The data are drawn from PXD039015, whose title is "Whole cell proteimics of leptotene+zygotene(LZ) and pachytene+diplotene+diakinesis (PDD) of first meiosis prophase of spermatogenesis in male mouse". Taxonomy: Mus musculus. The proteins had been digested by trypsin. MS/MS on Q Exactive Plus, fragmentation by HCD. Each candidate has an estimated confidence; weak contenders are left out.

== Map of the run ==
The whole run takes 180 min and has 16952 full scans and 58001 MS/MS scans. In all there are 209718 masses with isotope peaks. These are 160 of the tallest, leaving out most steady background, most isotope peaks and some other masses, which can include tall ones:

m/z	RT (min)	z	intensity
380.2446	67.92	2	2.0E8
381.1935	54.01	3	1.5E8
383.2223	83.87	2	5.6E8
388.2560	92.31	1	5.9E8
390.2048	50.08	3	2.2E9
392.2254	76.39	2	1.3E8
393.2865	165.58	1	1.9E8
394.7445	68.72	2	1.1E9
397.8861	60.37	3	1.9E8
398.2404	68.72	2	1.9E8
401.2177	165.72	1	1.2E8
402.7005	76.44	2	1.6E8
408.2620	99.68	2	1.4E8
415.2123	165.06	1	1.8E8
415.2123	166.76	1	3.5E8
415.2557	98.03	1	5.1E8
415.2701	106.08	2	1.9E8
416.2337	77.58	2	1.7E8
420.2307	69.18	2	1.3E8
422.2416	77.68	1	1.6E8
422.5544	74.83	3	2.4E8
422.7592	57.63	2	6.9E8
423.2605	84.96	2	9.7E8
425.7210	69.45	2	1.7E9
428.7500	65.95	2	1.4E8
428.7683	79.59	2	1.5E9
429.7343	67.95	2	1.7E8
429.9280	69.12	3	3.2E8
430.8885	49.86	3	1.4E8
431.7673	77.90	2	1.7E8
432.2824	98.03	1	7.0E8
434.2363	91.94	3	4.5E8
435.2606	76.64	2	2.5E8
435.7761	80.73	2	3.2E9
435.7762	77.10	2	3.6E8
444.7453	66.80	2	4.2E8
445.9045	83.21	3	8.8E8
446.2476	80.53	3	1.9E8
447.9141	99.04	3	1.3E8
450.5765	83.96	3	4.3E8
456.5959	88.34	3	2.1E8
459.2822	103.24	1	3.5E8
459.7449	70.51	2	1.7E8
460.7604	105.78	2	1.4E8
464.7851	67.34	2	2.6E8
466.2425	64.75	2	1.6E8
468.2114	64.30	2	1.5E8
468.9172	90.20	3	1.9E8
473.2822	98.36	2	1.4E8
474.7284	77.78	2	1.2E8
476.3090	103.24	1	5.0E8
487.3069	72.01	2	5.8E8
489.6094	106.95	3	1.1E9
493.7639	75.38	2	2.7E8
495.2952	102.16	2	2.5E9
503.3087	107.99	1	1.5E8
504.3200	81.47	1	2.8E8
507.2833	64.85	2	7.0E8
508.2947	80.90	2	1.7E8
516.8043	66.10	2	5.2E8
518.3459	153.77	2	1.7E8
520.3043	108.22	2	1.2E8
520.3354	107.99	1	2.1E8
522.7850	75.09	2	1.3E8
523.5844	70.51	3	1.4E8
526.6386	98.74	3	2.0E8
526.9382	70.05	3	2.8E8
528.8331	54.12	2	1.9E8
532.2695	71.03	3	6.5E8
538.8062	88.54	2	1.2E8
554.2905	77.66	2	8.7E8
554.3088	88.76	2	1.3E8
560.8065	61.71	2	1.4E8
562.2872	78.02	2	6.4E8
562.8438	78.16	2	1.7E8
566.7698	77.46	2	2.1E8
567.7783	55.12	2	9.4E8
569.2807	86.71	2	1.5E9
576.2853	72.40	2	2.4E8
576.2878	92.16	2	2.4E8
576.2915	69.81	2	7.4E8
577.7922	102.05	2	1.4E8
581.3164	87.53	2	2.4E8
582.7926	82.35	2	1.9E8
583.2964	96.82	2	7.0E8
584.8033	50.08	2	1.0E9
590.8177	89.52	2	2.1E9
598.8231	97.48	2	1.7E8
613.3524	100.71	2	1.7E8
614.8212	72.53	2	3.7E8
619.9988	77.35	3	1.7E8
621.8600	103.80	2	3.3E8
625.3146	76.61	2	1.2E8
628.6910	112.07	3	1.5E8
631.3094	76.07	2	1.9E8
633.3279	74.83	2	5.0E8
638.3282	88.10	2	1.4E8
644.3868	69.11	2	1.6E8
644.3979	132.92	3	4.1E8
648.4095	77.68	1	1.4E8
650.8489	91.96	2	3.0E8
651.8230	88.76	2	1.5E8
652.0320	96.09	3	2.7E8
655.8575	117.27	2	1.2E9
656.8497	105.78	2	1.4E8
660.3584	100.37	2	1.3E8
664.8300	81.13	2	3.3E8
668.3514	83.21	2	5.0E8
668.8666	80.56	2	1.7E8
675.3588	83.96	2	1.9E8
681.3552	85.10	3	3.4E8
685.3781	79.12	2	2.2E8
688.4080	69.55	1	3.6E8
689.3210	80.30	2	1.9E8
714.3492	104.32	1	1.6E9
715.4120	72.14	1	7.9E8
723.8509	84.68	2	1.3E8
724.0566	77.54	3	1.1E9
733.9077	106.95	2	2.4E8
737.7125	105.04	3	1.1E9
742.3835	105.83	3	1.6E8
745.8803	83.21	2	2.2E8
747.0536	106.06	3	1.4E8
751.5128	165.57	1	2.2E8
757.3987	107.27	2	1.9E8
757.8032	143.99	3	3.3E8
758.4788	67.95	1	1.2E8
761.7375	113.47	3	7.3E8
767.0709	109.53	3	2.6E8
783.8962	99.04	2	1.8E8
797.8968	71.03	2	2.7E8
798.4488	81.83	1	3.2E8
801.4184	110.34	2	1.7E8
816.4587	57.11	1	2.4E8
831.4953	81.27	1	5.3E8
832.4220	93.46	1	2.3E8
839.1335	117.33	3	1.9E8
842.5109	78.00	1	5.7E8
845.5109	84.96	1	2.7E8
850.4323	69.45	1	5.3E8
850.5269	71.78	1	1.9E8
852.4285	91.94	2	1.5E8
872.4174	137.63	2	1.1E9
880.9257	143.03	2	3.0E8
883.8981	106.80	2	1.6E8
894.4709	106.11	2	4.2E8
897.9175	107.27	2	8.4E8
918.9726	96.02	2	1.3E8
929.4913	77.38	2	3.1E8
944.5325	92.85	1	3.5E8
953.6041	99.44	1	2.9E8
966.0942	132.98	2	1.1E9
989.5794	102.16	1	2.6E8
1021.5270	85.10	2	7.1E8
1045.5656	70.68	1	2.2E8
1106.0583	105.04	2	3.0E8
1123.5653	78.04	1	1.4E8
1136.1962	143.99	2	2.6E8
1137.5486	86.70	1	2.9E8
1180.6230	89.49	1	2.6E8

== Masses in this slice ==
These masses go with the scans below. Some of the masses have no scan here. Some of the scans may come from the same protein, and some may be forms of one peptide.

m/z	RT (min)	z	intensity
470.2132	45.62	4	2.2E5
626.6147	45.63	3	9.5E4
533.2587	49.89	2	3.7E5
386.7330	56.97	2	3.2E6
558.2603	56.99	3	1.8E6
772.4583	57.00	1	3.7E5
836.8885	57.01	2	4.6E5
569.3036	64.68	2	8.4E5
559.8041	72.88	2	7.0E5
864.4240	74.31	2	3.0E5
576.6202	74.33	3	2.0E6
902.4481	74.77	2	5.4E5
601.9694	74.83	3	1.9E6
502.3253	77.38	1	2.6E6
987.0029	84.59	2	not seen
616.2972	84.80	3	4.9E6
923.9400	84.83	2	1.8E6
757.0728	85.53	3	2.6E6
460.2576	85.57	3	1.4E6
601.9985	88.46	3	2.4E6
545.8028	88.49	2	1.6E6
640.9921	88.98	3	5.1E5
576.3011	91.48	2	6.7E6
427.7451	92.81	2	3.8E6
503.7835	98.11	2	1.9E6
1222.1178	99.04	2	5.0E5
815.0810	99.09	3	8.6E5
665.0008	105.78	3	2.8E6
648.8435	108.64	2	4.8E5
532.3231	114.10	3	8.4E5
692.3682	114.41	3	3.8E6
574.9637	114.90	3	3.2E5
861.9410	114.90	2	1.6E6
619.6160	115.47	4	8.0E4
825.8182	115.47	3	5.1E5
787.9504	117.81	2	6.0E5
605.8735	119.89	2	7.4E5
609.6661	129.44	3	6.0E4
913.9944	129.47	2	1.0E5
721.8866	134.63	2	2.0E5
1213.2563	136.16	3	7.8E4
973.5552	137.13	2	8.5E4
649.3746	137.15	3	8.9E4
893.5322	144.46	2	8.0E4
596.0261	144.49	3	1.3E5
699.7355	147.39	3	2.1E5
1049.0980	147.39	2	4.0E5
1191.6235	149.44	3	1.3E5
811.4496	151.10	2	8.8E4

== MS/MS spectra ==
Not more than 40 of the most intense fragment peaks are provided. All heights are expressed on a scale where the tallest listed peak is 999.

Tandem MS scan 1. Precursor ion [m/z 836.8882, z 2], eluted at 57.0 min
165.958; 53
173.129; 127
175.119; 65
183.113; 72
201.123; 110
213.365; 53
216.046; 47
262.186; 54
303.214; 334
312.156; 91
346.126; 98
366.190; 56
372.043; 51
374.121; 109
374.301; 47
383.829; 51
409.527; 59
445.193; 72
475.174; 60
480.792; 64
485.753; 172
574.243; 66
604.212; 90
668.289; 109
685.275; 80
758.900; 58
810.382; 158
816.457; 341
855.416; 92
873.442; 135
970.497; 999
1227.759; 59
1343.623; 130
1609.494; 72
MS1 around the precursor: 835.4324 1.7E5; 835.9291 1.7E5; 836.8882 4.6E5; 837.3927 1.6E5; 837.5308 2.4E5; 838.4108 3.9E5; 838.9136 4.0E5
Proposed sequence: VTEDEEPPTEQDKR
P(correct): 99%
Interpreted peaks: 173.129 a2, 175.119 y1, 183.113 b2-H2O, 201.123 b2, 303.214 y2, 312.156 b3-H2O, 346.126 internal TED, 374.121 internal EDE, 445.193 b4, 485.753 y8(2+), 668.289 internal PPTEQD, 685.275 b6-H2O, 873.442 y7, 970.497 y8

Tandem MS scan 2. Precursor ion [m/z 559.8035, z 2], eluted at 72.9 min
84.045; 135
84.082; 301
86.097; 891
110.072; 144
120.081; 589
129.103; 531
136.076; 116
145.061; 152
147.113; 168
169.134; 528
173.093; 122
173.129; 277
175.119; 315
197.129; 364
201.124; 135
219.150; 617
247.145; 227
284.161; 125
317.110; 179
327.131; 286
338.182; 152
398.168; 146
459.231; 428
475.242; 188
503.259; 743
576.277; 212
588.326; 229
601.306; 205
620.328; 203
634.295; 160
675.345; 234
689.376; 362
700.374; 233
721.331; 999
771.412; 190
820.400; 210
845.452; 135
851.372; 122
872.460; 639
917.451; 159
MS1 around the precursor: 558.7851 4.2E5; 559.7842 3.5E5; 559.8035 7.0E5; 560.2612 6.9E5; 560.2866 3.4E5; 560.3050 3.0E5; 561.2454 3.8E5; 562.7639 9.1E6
Proposed sequence: FVTAVNNTPR
P(correct): 99%
Interpreted peaks: 120.081 F immonium, 175.119 y1, 219.150 a2, 247.145 b2, 601.306 y5, 700.374 y6, 771.412 y7, 872.460 y8
Likely co-fragmented peptide: SDPVSMPGSSR, charge 2, m/z 560.26; its peaks: 503.259 y5, 634.295 y6, 721.331 y7, 820.400 y8, 917.451 y9

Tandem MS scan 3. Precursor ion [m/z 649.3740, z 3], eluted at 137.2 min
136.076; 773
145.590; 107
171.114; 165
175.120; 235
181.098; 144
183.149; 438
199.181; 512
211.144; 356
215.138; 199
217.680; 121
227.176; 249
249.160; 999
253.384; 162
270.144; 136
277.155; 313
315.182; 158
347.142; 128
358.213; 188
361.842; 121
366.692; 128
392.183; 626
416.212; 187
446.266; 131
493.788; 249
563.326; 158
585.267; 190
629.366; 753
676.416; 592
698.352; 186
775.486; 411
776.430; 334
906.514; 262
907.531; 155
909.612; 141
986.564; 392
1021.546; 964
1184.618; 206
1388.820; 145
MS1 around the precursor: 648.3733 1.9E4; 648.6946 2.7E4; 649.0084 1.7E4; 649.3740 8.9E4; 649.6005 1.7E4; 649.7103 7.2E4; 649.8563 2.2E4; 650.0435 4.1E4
Proposed sequence: LLPTFSSTLPLFPTVGQK
P(correct): 60%
Alternative assignments: another sequence or form, probability 40%
Interpreted peaks: 199.181 a2, 227.176 b2, 315.182 y6(2+), 358.213 internal PLF, 493.788 y9(2+), 629.366 y6, 776.430 y7, 986.564 y9
Likely co-fragmented peptide: LYDMVLQFLR, charge 2, m/z 649.35; its peaks: 175.120 y1, 277.155 b2, 392.183 b3, 676.416 y5, 775.486 y6, 1021.546 y8, 1184.618 y9

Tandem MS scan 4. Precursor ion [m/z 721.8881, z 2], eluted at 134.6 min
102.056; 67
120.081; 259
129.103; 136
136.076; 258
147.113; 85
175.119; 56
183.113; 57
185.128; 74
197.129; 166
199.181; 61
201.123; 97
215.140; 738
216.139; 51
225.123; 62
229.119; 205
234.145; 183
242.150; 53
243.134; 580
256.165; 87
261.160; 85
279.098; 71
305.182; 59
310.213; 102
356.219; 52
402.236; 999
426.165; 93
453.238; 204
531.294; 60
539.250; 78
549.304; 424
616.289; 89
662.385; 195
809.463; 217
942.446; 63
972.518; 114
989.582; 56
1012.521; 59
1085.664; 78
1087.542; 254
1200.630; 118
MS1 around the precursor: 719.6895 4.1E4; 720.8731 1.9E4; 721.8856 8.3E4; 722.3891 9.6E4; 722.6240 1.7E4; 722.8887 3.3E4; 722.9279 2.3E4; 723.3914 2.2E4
Proposed sequence: ELIDYFIFPASK
P(correct): 99%
Interpreted peaks: 102.056 a1, 120.081 F immonium, 129.103 y1-H2O, 136.076 Y immonium, 147.113 y1, 201.123 internal ID-CO, 215.140 a2, 225.123 b2-H2O, 229.119 internal ID, 234.145 y2, 243.134 b2, 261.160 internal FI, 279.098 internal DY, 305.182 y3, 356.219 b3, 402.236 y4, 426.165 internal DYF, 453.238 b4-H2O, 531.294 y5-H2O, 539.250 internal IDYF, 549.304 y5, 662.385 y6, 809.463 y7, 972.518 y8, 1087.542 y9, 1200.630 y10

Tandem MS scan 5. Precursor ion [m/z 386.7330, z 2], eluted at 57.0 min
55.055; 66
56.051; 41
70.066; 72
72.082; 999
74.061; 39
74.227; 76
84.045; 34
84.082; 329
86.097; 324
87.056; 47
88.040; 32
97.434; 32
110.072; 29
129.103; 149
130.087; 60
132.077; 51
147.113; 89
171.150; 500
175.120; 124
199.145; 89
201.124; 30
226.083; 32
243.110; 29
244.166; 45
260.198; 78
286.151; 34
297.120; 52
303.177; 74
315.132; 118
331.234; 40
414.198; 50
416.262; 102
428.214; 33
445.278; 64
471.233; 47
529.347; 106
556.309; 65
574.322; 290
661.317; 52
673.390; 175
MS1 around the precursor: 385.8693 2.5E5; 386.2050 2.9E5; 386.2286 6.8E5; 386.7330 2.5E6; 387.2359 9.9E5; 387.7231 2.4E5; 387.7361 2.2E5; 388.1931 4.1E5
Proposed sequence: VVENALK
P(correct): 99%
Interpreted peaks: 72.082 V immonium, 84.045 E-H2O immonium, 84.082 K-NH3 immonium, 86.097 L/I immonium, 87.056 N immonium, 129.103 y1-H2O, 130.087 y1-NH3, 147.113 y1, 171.150 a2, 199.145 b2, 260.198 y2, 297.120 internal ENA-H2O, 315.132 internal ENA, 331.234 y3, 414.198 internal VENA, 428.214 internal ENAL, 445.278 y4, 556.309 y5-H2O, 574.322 y5, 673.390 y6

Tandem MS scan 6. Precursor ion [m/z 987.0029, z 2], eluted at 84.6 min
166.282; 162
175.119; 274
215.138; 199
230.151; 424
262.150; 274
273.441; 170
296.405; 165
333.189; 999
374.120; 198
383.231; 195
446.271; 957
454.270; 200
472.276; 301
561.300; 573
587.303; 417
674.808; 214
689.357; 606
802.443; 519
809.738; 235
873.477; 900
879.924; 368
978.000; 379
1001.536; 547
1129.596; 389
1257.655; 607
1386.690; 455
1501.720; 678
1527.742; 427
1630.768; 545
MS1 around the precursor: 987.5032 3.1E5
Proposed sequence: LTKEDEQQQALQDIASR
P(correct): 99%
Interpreted peaks: 175.119 y1, 215.138 b2, 230.151 internal TK, 262.150 y2, 333.189 y3, 374.120 internal EDE, 446.271 y4, 454.270 b4-H2O, 472.276 b4, 561.300 y5, 587.303 b5, 689.357 y6, 802.443 y7, 873.477 y8, 879.924 y15(2+), 978.000 precursor-H2O(2+), 1001.536 y9, 1129.596 y10, 1257.655 y11, 1386.690 y12, 1501.720 y13, 1527.742 b13, 1630.768 y14

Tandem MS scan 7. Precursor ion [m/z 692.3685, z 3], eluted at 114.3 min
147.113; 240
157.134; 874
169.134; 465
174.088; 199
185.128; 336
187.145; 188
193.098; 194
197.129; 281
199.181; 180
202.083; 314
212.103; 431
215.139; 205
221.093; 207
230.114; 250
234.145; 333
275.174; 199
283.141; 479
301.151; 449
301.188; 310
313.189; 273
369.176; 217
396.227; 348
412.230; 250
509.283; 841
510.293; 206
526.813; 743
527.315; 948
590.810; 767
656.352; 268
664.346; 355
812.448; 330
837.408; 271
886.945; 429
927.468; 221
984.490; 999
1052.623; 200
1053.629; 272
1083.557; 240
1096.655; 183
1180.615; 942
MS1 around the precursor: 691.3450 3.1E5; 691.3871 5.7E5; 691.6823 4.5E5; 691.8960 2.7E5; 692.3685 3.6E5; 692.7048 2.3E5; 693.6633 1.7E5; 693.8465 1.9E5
Proposed sequence: no reliable match

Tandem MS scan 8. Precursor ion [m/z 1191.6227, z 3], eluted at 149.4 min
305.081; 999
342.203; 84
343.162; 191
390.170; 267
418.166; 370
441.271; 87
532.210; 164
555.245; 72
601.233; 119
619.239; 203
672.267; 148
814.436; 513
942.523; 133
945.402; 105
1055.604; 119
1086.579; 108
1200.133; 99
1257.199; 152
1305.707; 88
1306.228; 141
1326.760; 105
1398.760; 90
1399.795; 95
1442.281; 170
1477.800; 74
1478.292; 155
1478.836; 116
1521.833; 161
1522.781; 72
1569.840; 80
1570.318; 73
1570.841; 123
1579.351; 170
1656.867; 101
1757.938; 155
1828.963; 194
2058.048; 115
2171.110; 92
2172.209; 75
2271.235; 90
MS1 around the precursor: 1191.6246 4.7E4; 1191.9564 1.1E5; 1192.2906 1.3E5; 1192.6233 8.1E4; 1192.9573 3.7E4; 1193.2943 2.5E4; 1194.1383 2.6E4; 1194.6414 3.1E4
Proposed sequence: [Acetyl]-M[Oxidation]DLNSASSVVLQVLTQATSQDTAVLKPAEEQLK
P(correct): 99%
Interpreted peaks: 305.081 b2, 343.162 internal DLN, 390.170 a3, 418.166 b3, 532.210 b4, 601.233 b5-H2O, 619.239 b5, 672.267 b6-H2O, 814.436 y7, 942.523 y8, 945.402 b9-H2O, 1055.604 y9, 1305.707 y24(2+), 1326.760 y12, 1398.760 y26(2+), 1442.281 y27(2+), 1477.800 y28(2+), 1478.292 y28(2+)+i, 1569.840 y14, 1570.841 y14+i, 1656.867 y15, 1757.938 y16, 1828.963 y17, 2058.048 y19

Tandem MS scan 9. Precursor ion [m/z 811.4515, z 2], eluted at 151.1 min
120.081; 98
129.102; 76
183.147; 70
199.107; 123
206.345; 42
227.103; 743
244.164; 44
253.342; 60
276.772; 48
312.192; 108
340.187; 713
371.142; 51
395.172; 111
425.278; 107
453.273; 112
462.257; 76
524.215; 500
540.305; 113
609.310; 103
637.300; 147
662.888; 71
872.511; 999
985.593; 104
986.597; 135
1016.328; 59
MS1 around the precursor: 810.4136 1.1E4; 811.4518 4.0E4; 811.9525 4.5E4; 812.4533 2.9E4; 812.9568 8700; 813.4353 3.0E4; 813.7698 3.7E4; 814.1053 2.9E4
Proposed sequence: [Gln->pyro-Glu]-QWPELIPTLVESVK
P(correct): 90%
Interpreted peaks: 129.102 y1-H2O, 199.107 internal PT, 227.103 internal PE, 312.192 internal IPT, 340.187 internal PEL, 395.172 b3, 425.278 internal LIPT, 453.273 internal PELI, 462.257 y4, 524.215 b4, 540.305 internal PTLVE, 637.300 b5, 662.888 y12(2+), 872.511 y8, 985.593 y9

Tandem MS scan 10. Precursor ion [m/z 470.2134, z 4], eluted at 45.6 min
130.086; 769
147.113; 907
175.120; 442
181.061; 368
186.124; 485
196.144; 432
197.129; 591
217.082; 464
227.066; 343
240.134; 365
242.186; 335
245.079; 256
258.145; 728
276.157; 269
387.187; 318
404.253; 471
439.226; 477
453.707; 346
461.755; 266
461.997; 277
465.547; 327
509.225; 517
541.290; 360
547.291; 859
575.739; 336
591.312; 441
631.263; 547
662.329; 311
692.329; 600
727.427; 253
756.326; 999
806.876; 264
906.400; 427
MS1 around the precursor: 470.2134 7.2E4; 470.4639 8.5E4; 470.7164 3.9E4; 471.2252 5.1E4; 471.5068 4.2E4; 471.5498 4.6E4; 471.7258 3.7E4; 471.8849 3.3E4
Proposed sequence: LKDQDQDEDEEEKEK
P(correct): 99%
Interpreted peaks: 130.086 y1-NH3, 147.113 y1, 242.186 b2, 258.145 y2-H2O, 276.157 y2, 387.187 y6-H2O(2+), 404.253 y3, 453.707 y7(2+), 509.225 y8-H2O(2+), 575.739 y9(2+), 631.263 y10-NH3(2+), 662.329 y5, 906.400 y7

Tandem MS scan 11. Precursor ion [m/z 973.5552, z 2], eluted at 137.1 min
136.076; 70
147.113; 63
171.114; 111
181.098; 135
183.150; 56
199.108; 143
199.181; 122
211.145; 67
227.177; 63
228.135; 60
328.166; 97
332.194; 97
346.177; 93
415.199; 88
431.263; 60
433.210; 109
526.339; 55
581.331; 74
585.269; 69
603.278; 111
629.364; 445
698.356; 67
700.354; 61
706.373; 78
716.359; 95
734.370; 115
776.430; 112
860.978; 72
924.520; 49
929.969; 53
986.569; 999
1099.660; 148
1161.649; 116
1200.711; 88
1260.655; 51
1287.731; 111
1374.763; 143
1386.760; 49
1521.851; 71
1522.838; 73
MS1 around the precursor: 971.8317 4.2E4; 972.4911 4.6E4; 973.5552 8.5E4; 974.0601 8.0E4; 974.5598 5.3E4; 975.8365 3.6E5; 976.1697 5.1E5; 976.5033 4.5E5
Proposed sequence: LLPTFSSTLPLFPTVGQK
P(correct): 99%
Interpreted peaks: 147.113 y1, 171.114 internal PT-CO, 181.098 internal PT-H2O, 183.150 internal LP-CO, 199.108 internal PT, 199.181 a2, 211.145 internal LP, 227.177 b2, 328.166 internal PTF-H2O, 332.194 y3, 346.177 internal PTF, 431.263 y4, 433.210 internal PTFS, 629.364 y6, 776.430 y7, 986.569 y9, 1099.660 y10, 1200.711 y11, 1287.731 y12, 1374.763 y13, 1521.851 y14

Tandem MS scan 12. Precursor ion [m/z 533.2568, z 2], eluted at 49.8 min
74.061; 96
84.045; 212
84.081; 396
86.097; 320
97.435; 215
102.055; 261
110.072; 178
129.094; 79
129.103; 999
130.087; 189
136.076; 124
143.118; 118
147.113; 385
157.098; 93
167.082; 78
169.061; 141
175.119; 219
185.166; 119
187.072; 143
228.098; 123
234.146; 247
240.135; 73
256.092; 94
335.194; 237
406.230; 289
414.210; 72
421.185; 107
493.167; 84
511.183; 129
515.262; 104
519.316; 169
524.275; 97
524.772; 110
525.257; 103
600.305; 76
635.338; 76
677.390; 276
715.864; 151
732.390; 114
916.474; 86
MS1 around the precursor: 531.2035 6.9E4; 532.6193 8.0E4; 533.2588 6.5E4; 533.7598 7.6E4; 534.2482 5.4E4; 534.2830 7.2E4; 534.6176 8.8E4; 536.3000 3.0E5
Proposed sequence: EGSDGTLATSK
P(correct): 99%
Interpreted peaks: 74.061 T immonium, 84.045 E-H2O immonium, 84.081 K-NH3 immonium, 86.097 L/I immonium, 102.055 a1, 129.103 y1-H2O, 130.087 y1-NH3, 147.113 y1, 169.061 b2-H2O, 187.072 b2, 234.146 y2, 256.092 b3-H2O, 335.194 y3, 406.230 y4, 519.316 y5, 677.390 y7

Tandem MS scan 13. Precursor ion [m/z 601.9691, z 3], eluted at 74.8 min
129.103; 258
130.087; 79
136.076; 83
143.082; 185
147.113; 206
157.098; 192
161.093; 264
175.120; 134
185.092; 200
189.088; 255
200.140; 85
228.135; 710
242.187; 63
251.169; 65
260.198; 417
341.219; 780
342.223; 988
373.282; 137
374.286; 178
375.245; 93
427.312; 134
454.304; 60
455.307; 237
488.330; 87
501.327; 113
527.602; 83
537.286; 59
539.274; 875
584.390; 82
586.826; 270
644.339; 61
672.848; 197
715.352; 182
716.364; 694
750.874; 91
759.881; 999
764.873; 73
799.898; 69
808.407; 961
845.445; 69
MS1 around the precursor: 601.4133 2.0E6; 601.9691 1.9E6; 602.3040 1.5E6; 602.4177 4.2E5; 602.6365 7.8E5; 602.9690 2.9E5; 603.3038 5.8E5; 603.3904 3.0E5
Proposed sequence: STPSSGDVQVTEDAVRR
P(correct): 99%
Interpreted peaks: 161.093 a2, 175.120 y1, 189.088 b2, 251.169 y4(2+), 501.327 y4, 537.286 y9(2+), 539.274 y15(3+), 586.826 y10(2+), 644.339 y11(2+), 672.848 y12(2+), 716.364 y13(2+), 750.874 y14-H2O(2+), 759.881 y14(2+), 799.898 y15-NH3(2+), 808.407 y15(2+)

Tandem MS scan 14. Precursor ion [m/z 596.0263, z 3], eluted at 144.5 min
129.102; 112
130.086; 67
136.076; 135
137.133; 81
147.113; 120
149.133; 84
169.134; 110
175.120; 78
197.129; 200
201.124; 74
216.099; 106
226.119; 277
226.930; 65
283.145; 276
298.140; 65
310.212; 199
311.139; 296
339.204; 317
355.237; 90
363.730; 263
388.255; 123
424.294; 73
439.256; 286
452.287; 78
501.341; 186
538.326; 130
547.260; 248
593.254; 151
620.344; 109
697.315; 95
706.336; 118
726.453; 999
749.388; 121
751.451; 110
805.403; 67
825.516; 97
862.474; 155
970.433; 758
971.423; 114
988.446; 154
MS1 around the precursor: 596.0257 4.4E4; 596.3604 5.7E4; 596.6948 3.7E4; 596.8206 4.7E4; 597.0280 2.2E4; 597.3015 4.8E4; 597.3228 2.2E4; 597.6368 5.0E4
Proposed sequence: YFIPVIEVVPQILQK
P(correct): 99%
Interpreted peaks: 129.102 y1-H2O, 130.086 y1-NH3, 136.076 Y immonium, 147.113 y1, 283.145 a2, 310.212 internal IPV, 311.139 b2, 339.204 internal PQI, 355.237 internal QIL, 363.730 y6(2+), 388.255 y3, 439.256 internal PVIE, 452.287 internal PQIL, 501.341 y4, 538.326 internal PVIEV, 620.344 b5, 726.453 y6, 825.516 y7, 862.474 b7

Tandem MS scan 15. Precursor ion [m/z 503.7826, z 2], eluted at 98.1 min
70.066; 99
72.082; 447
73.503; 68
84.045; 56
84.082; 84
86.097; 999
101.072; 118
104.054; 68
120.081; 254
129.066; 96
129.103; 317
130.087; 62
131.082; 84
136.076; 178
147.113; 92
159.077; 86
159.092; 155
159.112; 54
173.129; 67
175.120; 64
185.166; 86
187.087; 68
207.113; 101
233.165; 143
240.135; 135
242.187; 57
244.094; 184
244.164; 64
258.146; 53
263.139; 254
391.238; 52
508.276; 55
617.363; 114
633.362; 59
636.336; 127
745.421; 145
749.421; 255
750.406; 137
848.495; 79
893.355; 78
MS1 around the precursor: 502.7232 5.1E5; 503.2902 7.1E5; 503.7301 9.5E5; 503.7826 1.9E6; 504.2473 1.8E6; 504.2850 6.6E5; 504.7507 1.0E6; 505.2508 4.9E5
Proposed sequence: ASVIQDFVK
P(correct): 99%
Interpreted peaks: 72.082 V immonium, 84.045 Q-NH3 immonium, 84.082 K-NH3 immonium, 86.097 L/I immonium, 101.072 Q immonium, 120.081 F immonium, 129.103 y1-H2O, 130.087 y1-NH3, 131.082 a2, 147.113 y1, 159.077 b2, 240.135 b3-H2O, 244.094 internal QD, 258.146 b3, 508.276 y4, 636.336 y5, 749.421 y6, 848.495 y7

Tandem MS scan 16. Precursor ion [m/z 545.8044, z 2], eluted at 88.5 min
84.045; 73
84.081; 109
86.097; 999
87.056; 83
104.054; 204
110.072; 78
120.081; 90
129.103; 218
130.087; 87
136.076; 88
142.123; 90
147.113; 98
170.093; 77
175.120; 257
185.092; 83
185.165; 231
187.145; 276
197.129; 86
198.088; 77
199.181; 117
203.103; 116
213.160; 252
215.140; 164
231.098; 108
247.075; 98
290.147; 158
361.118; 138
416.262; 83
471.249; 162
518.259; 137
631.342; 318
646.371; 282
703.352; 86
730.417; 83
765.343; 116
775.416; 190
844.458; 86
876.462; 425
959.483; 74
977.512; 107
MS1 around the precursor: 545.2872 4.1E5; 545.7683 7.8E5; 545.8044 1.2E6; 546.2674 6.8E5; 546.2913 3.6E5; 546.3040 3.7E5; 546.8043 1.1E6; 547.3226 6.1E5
Proposed sequence: LTTEVMQIR
P(correct): 99%
Interpreted peaks: 84.045 E-H2O immonium, 86.097 L/I immonium, 104.054 M immonium, 175.120 y1, 185.092 internal TT-H2O, 187.145 a2, 197.129 b2-H2O, 203.103 internal TT, 215.140 b2, 231.098 internal TE, 416.262 y3, 646.371 y5, 775.416 y6, 876.462 y7, 977.512 y8

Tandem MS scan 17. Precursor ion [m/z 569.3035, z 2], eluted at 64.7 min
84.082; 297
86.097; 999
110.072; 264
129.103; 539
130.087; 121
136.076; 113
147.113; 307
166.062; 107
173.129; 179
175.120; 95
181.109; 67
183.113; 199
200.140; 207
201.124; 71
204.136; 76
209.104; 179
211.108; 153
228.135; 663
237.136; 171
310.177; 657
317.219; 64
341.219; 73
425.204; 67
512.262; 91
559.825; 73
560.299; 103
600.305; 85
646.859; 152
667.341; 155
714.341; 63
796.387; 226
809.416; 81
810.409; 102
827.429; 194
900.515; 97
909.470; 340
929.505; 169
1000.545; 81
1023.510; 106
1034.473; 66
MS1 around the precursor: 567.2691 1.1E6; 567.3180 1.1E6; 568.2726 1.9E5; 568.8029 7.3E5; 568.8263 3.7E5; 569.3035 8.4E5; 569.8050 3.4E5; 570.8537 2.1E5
Proposed sequence: LNLENKDYK picked at isotope +1
P(correct): 90%
Interpreted peaks: 84.082 K-NH3 immonium, 86.097 L/I immonium, 129.103 y1-H2O, 130.087 y1-NH3, 136.076 Y immonium, 147.113 y1, 200.140 a2, 211.108 b2-NH3, 228.135 b2, 310.177 y2, 341.219 b3, 425.204 y3, 512.262 y8(2+), 667.341 y5, 796.387 y6, 809.416 b7-H2O, 810.409 b7-NH3, 827.429 b7, 909.470 y7, 1023.510 y8

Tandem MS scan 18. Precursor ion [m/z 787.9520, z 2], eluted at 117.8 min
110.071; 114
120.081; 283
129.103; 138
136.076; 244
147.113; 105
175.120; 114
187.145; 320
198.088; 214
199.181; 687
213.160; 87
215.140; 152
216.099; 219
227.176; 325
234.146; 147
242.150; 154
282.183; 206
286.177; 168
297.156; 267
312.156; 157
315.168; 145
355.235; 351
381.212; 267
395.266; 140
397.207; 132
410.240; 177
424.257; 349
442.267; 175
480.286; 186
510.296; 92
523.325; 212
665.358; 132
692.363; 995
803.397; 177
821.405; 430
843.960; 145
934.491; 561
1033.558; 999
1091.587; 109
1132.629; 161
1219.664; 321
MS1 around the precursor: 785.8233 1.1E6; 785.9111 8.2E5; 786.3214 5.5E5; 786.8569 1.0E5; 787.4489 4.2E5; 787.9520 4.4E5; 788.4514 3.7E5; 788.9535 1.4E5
Proposed sequence: LIQSVVLEPDVFSK picked at isotope +1
P(correct): 99%
Interpreted peaks: 120.081 F immonium, 129.103 y1-H2O, 147.113 y1, 198.088 internal QS-H2O, 199.181 a2, 213.160 internal VL, 216.099 internal QS, 227.176 b2, 234.146 y2, 242.150 internal IQ, 286.177 internal SVV, 297.156 internal QSV-H2O, 312.156 internal PDV, 315.168 internal QSV, 355.235 b3, 381.212 y3, 424.257 b4-H2O, 442.267 b4, 480.286 y4, 523.325 b5-H2O, 665.358 y12-H2O(2+), 692.363 y6, 803.397 y7-H2O, 821.405 y7, 934.491 y8, 1033.558 y9, 1132.629 y10, 1219.664 y11

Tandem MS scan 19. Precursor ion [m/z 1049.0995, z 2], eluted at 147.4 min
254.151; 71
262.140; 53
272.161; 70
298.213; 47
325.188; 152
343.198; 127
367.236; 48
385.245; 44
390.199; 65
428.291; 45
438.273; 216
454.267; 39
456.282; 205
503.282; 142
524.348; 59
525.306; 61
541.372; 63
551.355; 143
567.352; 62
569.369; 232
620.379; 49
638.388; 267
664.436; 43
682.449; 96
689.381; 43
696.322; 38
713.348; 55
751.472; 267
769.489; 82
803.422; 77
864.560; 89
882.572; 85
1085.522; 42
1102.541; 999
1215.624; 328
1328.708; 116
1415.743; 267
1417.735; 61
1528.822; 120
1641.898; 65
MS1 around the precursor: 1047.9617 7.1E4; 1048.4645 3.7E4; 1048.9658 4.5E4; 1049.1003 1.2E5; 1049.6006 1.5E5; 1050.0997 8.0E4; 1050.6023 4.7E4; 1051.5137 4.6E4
Proposed sequence: LSALALLSLLPSDNSVIQDK
P(correct): 99%
Interpreted peaks: 254.151 b3-H2O, 262.140 y2, 272.161 b3, 298.213 internal LAL, 343.198 internal SALA, 367.236 b4-H2O, 385.245 b4, 390.199 y3, 428.291 a5, 438.273 b5-H2O, 456.282 b5, 503.282 y4, 541.372 a6, 551.355 b6-H2O, 569.369 b6, 664.436 b7-H2O, 682.449 b7, 689.381 y6, 751.472 b8-H2O, 769.489 b8, 803.422 y7, 864.560 b9-H2O, 882.572 b9, 1085.522 y10-NH3, 1102.541 y10, 1215.624 y11, 1328.708 y12, 1415.743 y13, 1528.822 y14, 1641.898 y15

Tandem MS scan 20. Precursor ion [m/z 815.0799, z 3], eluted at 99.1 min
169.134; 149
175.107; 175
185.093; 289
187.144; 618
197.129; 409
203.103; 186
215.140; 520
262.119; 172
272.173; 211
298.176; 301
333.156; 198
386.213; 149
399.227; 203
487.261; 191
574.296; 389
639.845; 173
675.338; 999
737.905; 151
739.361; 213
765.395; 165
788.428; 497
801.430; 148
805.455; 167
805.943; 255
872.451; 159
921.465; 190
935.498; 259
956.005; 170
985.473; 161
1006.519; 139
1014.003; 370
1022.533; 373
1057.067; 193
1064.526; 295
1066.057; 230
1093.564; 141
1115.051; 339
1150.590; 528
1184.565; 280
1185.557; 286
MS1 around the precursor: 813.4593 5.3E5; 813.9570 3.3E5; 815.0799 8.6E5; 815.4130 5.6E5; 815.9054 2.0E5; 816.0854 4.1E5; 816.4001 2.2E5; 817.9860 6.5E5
Proposed sequence: LTTTGQVTS[Phospho]PVKGASFITSTNPR
P(correct): 85%
Alternative assignments: LTTTGQVT[Phospho]SPVKGASFITSTNPR, probability 5%
Positional isomers that this scan does not fully resolve.
Interpreted peaks (best match): 175.107 internal TT-CO, 185.093 internal TT-H2O, 187.144 a2, 197.129 b2-H2O, 203.103 internal TT, 215.140 b2, 272.173 y2, 298.176 b3-H2O, 386.213 y3, 399.227 b4-H2O, 487.261 y4, 574.296 y5, 639.845 y12(2+), 675.338 y6, 737.905 y14(2+), 788.428 y7, 921.465 y17(2+), 935.498 y8, 1014.003 y19(2+), 1022.533 y9, 1064.526 y20(2+), 1066.057 y21-H3PO4(2+), 1093.564 y10, 1115.051 y21(2+), 1150.590 y11

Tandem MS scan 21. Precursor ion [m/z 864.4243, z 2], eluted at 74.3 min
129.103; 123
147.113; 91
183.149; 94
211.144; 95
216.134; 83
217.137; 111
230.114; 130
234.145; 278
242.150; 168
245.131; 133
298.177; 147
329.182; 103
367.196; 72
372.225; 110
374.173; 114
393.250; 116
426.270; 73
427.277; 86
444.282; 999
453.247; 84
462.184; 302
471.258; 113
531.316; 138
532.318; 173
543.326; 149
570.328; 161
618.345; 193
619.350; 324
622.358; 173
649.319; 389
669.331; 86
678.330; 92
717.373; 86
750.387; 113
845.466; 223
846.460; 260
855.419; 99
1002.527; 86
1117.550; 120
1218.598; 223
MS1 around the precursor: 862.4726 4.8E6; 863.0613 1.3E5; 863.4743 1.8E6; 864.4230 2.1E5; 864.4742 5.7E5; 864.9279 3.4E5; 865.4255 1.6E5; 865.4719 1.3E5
Proposed sequence: AMIGHTDSTEAAPGTIR
P(correct): 90%
Interpreted peaks: 372.225 y3-NH3, 543.326 y5, 669.331 y13-H2O(2+), 678.330 y13(2+), 855.419 precursor-H2O(2+), 1002.527 y10, 1117.550 y11, 1218.598 y12

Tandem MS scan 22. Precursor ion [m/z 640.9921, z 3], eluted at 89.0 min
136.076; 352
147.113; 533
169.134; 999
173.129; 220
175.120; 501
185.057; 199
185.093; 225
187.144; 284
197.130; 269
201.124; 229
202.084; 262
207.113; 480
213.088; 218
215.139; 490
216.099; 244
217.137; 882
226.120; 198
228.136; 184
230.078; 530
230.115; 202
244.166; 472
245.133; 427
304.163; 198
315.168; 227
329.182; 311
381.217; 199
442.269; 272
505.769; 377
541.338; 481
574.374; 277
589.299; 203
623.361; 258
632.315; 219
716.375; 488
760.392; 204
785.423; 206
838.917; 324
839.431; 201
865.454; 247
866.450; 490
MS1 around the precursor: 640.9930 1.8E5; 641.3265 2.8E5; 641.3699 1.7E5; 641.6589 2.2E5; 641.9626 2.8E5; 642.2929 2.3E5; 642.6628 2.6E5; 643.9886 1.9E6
Proposed sequence: IMASSPDMDQATVSALRK
P(correct): 60%
Alternative assignments: another sequence or form, probability 40%
Interpreted peaks: 147.113 y1, 217.137 a2, 245.133 b2, 574.374 y5, 716.375 y13(2+), 838.917 y16(2+)

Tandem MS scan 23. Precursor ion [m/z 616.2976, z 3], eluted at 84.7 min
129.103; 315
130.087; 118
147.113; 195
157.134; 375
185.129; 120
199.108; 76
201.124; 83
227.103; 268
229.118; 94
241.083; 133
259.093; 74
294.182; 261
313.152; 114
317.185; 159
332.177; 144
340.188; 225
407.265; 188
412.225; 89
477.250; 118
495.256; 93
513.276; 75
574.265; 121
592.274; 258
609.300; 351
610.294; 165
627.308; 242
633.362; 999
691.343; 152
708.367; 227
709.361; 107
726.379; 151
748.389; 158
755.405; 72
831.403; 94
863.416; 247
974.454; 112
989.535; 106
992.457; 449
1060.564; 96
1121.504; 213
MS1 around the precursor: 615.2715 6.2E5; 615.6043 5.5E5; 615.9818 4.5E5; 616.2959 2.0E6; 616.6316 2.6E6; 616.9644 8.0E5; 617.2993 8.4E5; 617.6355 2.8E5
Proposed sequence: EGKPTNVEEDDPELFK
P(correct): 99%
Interpreted peaks: 129.103 y1-H2O, 130.087 y1-NH3, 147.113 y1, 199.108 internal PT, 201.124 internal VE-CO, 227.103 internal PE, 229.118 internal VE, 241.083 internal EE-H2O, 259.093 internal EE, 294.182 y2, 313.152 internal PTN, 317.185 y5(2+), 340.188 internal PEL, 407.265 y3, 495.256 b5-H2O, 609.300 b6-H2O, 610.294 precursor-H2O(3+), 627.308 b6, 633.362 y5, 708.367 b7-H2O, 726.379 b7, 748.389 y6, 863.416 y7, 974.454 y8-H2O, 992.457 y8, 1121.504 y9

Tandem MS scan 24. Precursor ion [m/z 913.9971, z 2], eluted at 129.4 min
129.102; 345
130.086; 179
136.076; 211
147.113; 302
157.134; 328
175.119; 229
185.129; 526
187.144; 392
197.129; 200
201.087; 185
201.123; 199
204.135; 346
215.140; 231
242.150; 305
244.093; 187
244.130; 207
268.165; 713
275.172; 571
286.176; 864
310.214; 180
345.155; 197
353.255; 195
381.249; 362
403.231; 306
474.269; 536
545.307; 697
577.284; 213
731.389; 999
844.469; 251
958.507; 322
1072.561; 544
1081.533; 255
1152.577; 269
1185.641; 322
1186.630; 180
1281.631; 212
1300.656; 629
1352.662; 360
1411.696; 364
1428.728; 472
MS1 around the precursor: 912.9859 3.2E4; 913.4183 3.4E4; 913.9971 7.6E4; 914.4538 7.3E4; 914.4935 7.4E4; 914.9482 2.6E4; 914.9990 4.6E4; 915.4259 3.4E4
Proposed sequence: ALTLQDLNNIWAAQAGK
P(correct): 99%
Interpreted peaks: 129.102 y1-H2O, 130.086 y1-NH3, 147.113 y1, 157.134 a2, 185.129 b2, 187.144 internal LT-CO, 197.129 internal LT-H2O, 204.135 y2, 215.140 internal LT, 242.150 internal LQ, 244.093 internal QD, 268.165 b3-H2O, 275.172 y3, 286.176 b3, 381.249 b4-H2O, 403.231 y4, 474.269 y5, 545.307 y6, 731.389 y7, 844.469 y8, 958.507 y9, 1072.561 y10, 1185.641 y11, 1300.656 y12, 1411.696 y13-NH3, 1428.728 y13
Likely co-fragmented peptide: FSQLAEAYEVLSDEVK, charge 2, m/z 914.46; its peaks: 577.284 y5, 1152.577 y10, 1281.631 y11, 1352.662 y12

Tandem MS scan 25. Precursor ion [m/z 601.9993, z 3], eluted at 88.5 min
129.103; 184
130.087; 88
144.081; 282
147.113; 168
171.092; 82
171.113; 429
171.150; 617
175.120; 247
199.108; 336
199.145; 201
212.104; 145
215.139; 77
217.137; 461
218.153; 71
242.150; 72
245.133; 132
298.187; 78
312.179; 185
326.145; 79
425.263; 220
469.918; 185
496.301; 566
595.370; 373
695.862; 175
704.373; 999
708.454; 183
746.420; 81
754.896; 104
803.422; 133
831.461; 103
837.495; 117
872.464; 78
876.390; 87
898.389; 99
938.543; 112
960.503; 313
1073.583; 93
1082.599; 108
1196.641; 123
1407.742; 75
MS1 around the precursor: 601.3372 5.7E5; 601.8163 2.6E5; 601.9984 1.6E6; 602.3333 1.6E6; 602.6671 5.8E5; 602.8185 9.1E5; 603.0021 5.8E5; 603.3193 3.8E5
Proposed sequence: VVPTPNNGSTELVALHR
P(correct): 99%
Interpreted peaks: 171.113 internal VA, 171.150 a2, 175.120 y1, 199.108 internal PT, 199.145 b2, 212.104 internal PN, 298.187 y5(2+), 312.179 y2, 326.145 internal PNN, 425.263 y3, 496.301 y4, 595.370 y5, 695.862 y13-NH3(2+), 704.373 y13(2+), 708.454 y6, 754.896 y14(2+), 803.422 y15(2+), 837.495 y7, 938.543 y8, 1082.599 y10, 1196.641 y11, 1407.742 y13

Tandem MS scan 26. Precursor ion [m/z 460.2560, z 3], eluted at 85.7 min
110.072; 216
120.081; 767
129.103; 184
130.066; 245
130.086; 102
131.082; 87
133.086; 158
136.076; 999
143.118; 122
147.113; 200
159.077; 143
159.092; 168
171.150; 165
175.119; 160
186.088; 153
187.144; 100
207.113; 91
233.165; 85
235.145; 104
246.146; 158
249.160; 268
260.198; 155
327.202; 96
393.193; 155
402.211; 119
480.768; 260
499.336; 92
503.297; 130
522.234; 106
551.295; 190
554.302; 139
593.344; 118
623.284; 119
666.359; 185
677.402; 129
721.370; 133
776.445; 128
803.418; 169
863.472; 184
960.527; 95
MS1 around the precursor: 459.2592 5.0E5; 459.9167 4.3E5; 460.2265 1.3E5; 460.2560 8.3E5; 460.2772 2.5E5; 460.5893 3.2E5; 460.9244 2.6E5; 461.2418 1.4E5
Proposed sequence: TGIFPSNYVRPK
P(correct): 99%
Interpreted peaks: 120.081 F immonium, 129.103 y1-H2O, 130.086 y1-NH3, 131.082 a2, 136.076 Y immonium, 147.113 y1, 159.077 b2, 480.768 y8(2+), 499.336 y4, 554.302 y9(2+), 776.445 y6, 863.472 y7, 960.527 y8

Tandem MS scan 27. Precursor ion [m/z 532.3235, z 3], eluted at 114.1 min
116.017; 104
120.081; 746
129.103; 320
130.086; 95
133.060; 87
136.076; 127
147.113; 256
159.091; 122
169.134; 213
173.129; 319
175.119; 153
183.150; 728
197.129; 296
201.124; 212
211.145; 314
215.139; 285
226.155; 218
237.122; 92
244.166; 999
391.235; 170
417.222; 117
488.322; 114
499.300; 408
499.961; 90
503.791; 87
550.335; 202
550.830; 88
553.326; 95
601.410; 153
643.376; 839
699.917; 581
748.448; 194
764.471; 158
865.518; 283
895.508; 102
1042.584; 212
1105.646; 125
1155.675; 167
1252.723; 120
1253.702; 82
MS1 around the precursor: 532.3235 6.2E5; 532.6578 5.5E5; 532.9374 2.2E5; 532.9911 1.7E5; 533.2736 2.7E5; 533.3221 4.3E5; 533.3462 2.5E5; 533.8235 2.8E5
Proposed sequence: VPLWVRPGSLVFPK
P(correct): 99%
Interpreted peaks: 120.081 F immonium, 129.103 y1-H2O, 130.086 y1-NH3, 147.113 y1, 159.091 W immonium, 169.134 a2, 173.129 internal SL-CO, 183.150 internal PL-CO, 197.129 b2, 201.124 internal SL, 211.145 internal PL, 226.155 y2-H2O, 244.166 y2, 391.235 y3, 499.300 y13(3+), 550.335 y10(2+), 553.326 b10(2+), 643.376 y11(2+), 699.917 y12(2+), 748.448 y13(2+), 1105.646 b10

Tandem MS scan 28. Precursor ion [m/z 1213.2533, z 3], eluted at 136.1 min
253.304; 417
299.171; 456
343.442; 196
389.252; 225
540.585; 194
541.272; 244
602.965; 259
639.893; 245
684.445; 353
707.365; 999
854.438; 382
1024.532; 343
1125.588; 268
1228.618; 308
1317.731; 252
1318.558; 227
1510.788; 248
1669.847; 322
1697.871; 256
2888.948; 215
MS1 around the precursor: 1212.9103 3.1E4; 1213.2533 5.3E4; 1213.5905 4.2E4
Proposed sequence: GQLIN[Deamidated]VMNKDDPDWWQGETNGLTGLFPSNYVK
P(correct): 20%
Alternative assignments: GQLINVMNKDDPDWWQGETNGLTGLFPSNYVK picked at isotope +1, probability 15%; GQLINVMN[Deamidated]KDDPDWWQGETNGLTGLFPSNYVK, probability 15%; GQLINVMNKDDPDWWQGETN[Deamidated]GLTGLFPSNYVK, probability 5%; another sequence or form, probability 45%
A deamidated peptide is hard to tell from a heavier isotope of the unmodified one.
Interpreted peaks (best match): 299.171 b3, 707.365 y6, 854.438 y7, 1024.532 y9, 1125.588 y10, 1510.788 y14

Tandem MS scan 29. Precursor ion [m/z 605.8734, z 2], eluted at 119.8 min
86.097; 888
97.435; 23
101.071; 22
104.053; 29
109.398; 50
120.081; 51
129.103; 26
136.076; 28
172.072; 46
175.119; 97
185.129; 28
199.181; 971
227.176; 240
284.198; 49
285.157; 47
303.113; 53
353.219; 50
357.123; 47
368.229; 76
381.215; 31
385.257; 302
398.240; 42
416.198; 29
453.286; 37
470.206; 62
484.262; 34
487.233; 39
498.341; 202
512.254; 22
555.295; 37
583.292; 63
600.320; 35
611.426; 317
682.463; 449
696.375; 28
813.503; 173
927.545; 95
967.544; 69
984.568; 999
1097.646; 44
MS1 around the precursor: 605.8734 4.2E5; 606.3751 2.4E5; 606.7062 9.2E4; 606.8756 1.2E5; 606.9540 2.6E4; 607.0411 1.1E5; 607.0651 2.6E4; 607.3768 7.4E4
Proposed sequence: LIGNMALLPLR
P(correct): 99%
Interpreted peaks: 86.097 L/I immonium, 104.053 M immonium, 172.072 internal GN, 175.119 y1, 185.129 internal AL, 199.181 a2, 227.176 b2, 284.198 b3, 285.157 internal IGN, 303.113 internal GNM, 368.229 y3-NH3, 381.215 b4-NH3, 385.257 y3, 398.240 b4, 416.198 internal IGNM, 498.341 y4, 512.254 b5-NH3, 583.292 b6-NH3, 600.320 b6, 611.426 y5, 682.463 y6, 696.375 b7-NH3, 813.503 y7, 927.545 y8, 967.544 y9-NH3, 984.568 y9, 1097.646 y10

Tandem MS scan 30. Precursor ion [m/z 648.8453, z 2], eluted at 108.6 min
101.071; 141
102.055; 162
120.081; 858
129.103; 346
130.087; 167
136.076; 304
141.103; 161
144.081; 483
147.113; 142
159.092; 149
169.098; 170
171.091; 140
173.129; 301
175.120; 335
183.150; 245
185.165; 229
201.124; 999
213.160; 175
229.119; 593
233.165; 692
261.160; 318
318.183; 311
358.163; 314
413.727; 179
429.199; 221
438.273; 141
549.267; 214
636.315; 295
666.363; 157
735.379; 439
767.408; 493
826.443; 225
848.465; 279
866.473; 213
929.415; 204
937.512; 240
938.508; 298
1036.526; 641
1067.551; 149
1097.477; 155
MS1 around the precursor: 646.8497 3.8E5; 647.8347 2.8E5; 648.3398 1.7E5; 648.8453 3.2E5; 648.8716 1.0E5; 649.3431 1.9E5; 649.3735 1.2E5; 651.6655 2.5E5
Proposed sequence: FIGMIVSPYNR
P(correct): 99%
Interpreted peaks: 120.081 F immonium, 136.076 Y immonium, 175.120 y1, 233.165 a2, 261.160 b2, 318.183 b3, 636.315 y5, 735.379 y6, 848.465 y7, 1036.526 y9

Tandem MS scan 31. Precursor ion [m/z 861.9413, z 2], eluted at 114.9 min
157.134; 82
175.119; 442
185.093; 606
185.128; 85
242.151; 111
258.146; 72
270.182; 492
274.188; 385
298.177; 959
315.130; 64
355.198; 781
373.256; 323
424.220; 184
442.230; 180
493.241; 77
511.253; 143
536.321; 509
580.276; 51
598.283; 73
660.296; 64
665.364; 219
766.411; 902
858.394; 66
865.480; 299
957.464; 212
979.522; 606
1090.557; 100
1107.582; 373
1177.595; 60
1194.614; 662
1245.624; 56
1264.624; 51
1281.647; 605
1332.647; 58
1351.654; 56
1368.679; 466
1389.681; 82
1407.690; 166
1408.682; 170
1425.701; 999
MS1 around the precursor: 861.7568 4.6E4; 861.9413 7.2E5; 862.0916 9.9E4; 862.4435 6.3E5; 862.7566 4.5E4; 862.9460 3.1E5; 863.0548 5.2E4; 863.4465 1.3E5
Proposed sequence: [Acetyl]-AALGSSSQNVTEYVVR
P(correct): 99%
Interpreted peaks: 157.134 internal AL-CO, 175.119 y1, 185.093 b2, 185.128 internal AL, 242.151 internal ALG, 258.146 internal LGS, 270.182 a3, 274.188 y2, 298.177 b3, 355.198 b4, 373.256 y3, 424.220 b5-H2O, 442.230 b5, 511.253 b6-H2O, 536.321 y4, 598.283 b7-H2O, 665.364 y5, 766.411 y6, 858.394 b9, 865.480 y7, 957.464 b10, 979.522 y8, 1090.557 y9-NH3, 1107.582 y9, 1177.595 y10-NH3, 1194.614 y10, 1264.624 y11-NH3, 1281.647 y11, 1351.654 y12-NH3, 1368.679 y12, 1407.690 y13-H2O, 1408.682 y13-NH3, 1425.701 y13

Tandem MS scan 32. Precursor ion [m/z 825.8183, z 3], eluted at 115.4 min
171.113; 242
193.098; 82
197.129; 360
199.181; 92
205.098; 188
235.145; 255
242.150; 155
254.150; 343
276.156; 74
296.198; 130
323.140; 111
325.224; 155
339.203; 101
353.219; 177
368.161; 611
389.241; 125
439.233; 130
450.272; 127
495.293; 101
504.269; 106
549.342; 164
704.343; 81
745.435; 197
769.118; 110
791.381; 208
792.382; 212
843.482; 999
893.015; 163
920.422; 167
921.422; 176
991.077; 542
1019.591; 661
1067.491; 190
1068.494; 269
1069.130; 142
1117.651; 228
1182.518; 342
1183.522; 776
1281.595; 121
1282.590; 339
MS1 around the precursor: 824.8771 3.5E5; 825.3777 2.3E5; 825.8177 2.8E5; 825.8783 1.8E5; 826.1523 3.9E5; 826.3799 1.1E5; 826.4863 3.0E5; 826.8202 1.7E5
Proposed sequence: VAAPVGPVVPTPTVLPMGAPVPRPR
P(correct): 90%
Interpreted peaks: 171.113 b2, 242.150 b3, 254.150 internal PVG, 296.198 internal PVV, 339.203 b4, 353.219 internal VGPV, 450.272 internal PVGPV, 495.293 b6, 549.342 internal PVGPVV, 745.435 y22(3+), 769.118 y23(3+), 843.482 y16(2+), 893.015 y17(2+), 991.077 y19(2+), 1019.591 y20(2+), 1069.130 y21(2+), 1117.651 y22(2+)
Likely co-fragmented peptide: FGYVDFESAEDLEK, charge 2, m/z 824.88; its peaks: 205.098 b2, 276.156 y2, 368.161 b3, 389.241 y3, 504.269 y4, 704.343 y6, 791.381 y7, 920.422 y8, 1067.491 y9, 1182.518 y10, 1281.595 y11

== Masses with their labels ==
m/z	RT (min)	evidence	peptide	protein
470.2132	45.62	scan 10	LKDQDQDEDEEEKEK	Gtf2f1
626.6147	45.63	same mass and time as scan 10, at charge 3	LKDQDQDEDEEEKEK	Gtf2f1
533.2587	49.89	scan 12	EGSDGTLATSK	Srpra
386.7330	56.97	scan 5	VVENALK	Ipo11
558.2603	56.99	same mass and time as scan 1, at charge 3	VTEDEEPPTEQDKR	Ipo11
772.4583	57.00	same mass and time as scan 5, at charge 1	VVENALK	Ipo11
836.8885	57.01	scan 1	VTEDEEPPTEQDKR	Ipo11
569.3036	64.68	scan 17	LNLENKDYK picked at isotope +1	-
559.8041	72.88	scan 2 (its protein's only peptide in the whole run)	FVTAVNNTPR	Dennd5a (rests on one peptide)
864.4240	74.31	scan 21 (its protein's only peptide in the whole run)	AMIGHTDSTEAAPGTIR	Nme4 (rests on one peptide)
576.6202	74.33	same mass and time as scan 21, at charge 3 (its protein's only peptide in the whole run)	AMIGHTDSTEAAPGTIR	Nme4 (rests on one peptide)
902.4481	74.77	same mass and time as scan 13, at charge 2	STPSSGDVQVTEDAVRR	Gtf2f1
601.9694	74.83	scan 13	STPSSGDVQVTEDAVRR	Gtf2f1
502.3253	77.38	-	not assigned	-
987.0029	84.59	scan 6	LTKEDEQQQALQDIASR	Lig3
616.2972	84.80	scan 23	EGKPTNVEEDDPELFK	Dnajc8
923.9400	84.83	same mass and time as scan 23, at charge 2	EGKPTNVEEDDPELFK	Dnajc8
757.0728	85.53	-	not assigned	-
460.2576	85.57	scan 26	TGIFPSNYVRPK	Itsn2
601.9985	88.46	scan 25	VVPTPNNGSTELVALHR	Atp13a1
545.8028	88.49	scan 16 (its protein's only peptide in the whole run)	LTTEVMQIR	Hsf2bp (rests on one peptide)
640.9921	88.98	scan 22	IMASSPDMDQATVSALRK (uncertain)	Pycr1, if the peptide is right
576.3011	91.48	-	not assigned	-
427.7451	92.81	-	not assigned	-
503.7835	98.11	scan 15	ASVIQDFVK	Cggbp1
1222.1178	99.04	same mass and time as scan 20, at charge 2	LTTTGQVTS[Phospho]PVKGASFITSTNPR (site uncertain)	Lig3
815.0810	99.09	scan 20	LTTTGQVTS[Phospho]PVKGASFITSTNPR (site uncertain)	Lig3
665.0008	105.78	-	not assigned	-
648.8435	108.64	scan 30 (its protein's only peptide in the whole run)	FIGMIVSPYNR	Mysm1 (rests on one peptide)
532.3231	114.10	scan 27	VPLWVRPGSLVFPK	Ndor1
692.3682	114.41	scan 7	not assigned	-
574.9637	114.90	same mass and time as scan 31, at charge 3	[Acetyl]-AALGSSSQNVTEYVVR	Gtf2f1
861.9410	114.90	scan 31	[Acetyl]-AALGSSSQNVTEYVVR	Gtf2f1
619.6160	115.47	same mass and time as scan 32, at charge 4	VAAPVGPVVPTPTVLPMGAPVPRPR	Sf3b2
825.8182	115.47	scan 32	VAAPVGPVVPTPTVLPMGAPVPRPR	Sf3b2
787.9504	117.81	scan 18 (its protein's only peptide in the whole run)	LIQSVVLEPDVFSK picked at isotope +1	Hsf2bp (rests on one peptide)
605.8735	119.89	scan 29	LIGNMALLPLR	Arpc3
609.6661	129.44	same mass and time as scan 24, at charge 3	ALTLQDLNNIWAAQAGK	Usp9y
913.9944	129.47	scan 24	ALTLQDLNNIWAAQAGK	Usp9y
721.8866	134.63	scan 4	ELIDYFIFPASK	Usp9y
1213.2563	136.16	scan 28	GQLIN[Deamidated]VMNKDDPDWWQGETNGLTGLFPSNYVK (only a guess)	Itsn2, if the peptide is right
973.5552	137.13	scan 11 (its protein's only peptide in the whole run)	LLPTFSSTLPLFPTVGQK	Zgrf1 (rests on one peptide)
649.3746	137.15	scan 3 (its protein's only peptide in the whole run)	LLPTFSSTLPLFPTVGQK (uncertain)	Zgrf1, if the peptide is right (rests on one peptide)
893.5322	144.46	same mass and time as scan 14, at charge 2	YFIPVIEVVPQILQK	Usp9y
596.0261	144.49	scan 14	YFIPVIEVVPQILQK	Usp9y
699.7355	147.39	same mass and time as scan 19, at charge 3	LSALALLSLLPSDNSVIQDK	Ipo11
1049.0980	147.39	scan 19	LSALALLSLLPSDNSVIQDK	Ipo11
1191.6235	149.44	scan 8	[Acetyl]-M[Oxidation]DLNSASSVVLQVLTQATSQDTAVLKPAEEQLK	Ipo11
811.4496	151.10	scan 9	[Gln->pyro-Glu]-QWPELIPTLVESVK	Ipo11

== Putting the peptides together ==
- Scans 1, 5, 8, 9 and 19: 5 peptides of Importin-11 (Ipo11, Q8K2V6). These scans cover residues 1-33, 124-137, 751-757, 847-866 and 905-918 of its 975 residues.
- Scans 4, 14 and 24: 3 peptides of Ubiquitin carboxyl-terminal hydrolase 9Y (Usp9y, F8VPU6). These scans cover residues 274-288, 424-440 and 1463-1474 of its 2556 residues.
- Scans 6 and 20: 2 peptides of DNA ligase 3 (Lig3, P97386). These scans cover residues 203-225 and 392-408 of its 1015 residues.
- Scans 10, 13 and 31: 3 peptides of General transcription factor IIF subunit 1 (Gtf2f1, Q3THK3). These scans cover residues 2-17, 182-196 and 436-452 of its 508 residues.
- Scans 16 and 18: 2 peptides of Heat shock factor 2-binding protein (Hsf2bp, Q9D4G2). These scans cover residues 35-43 and 282-295 of its 338 residues.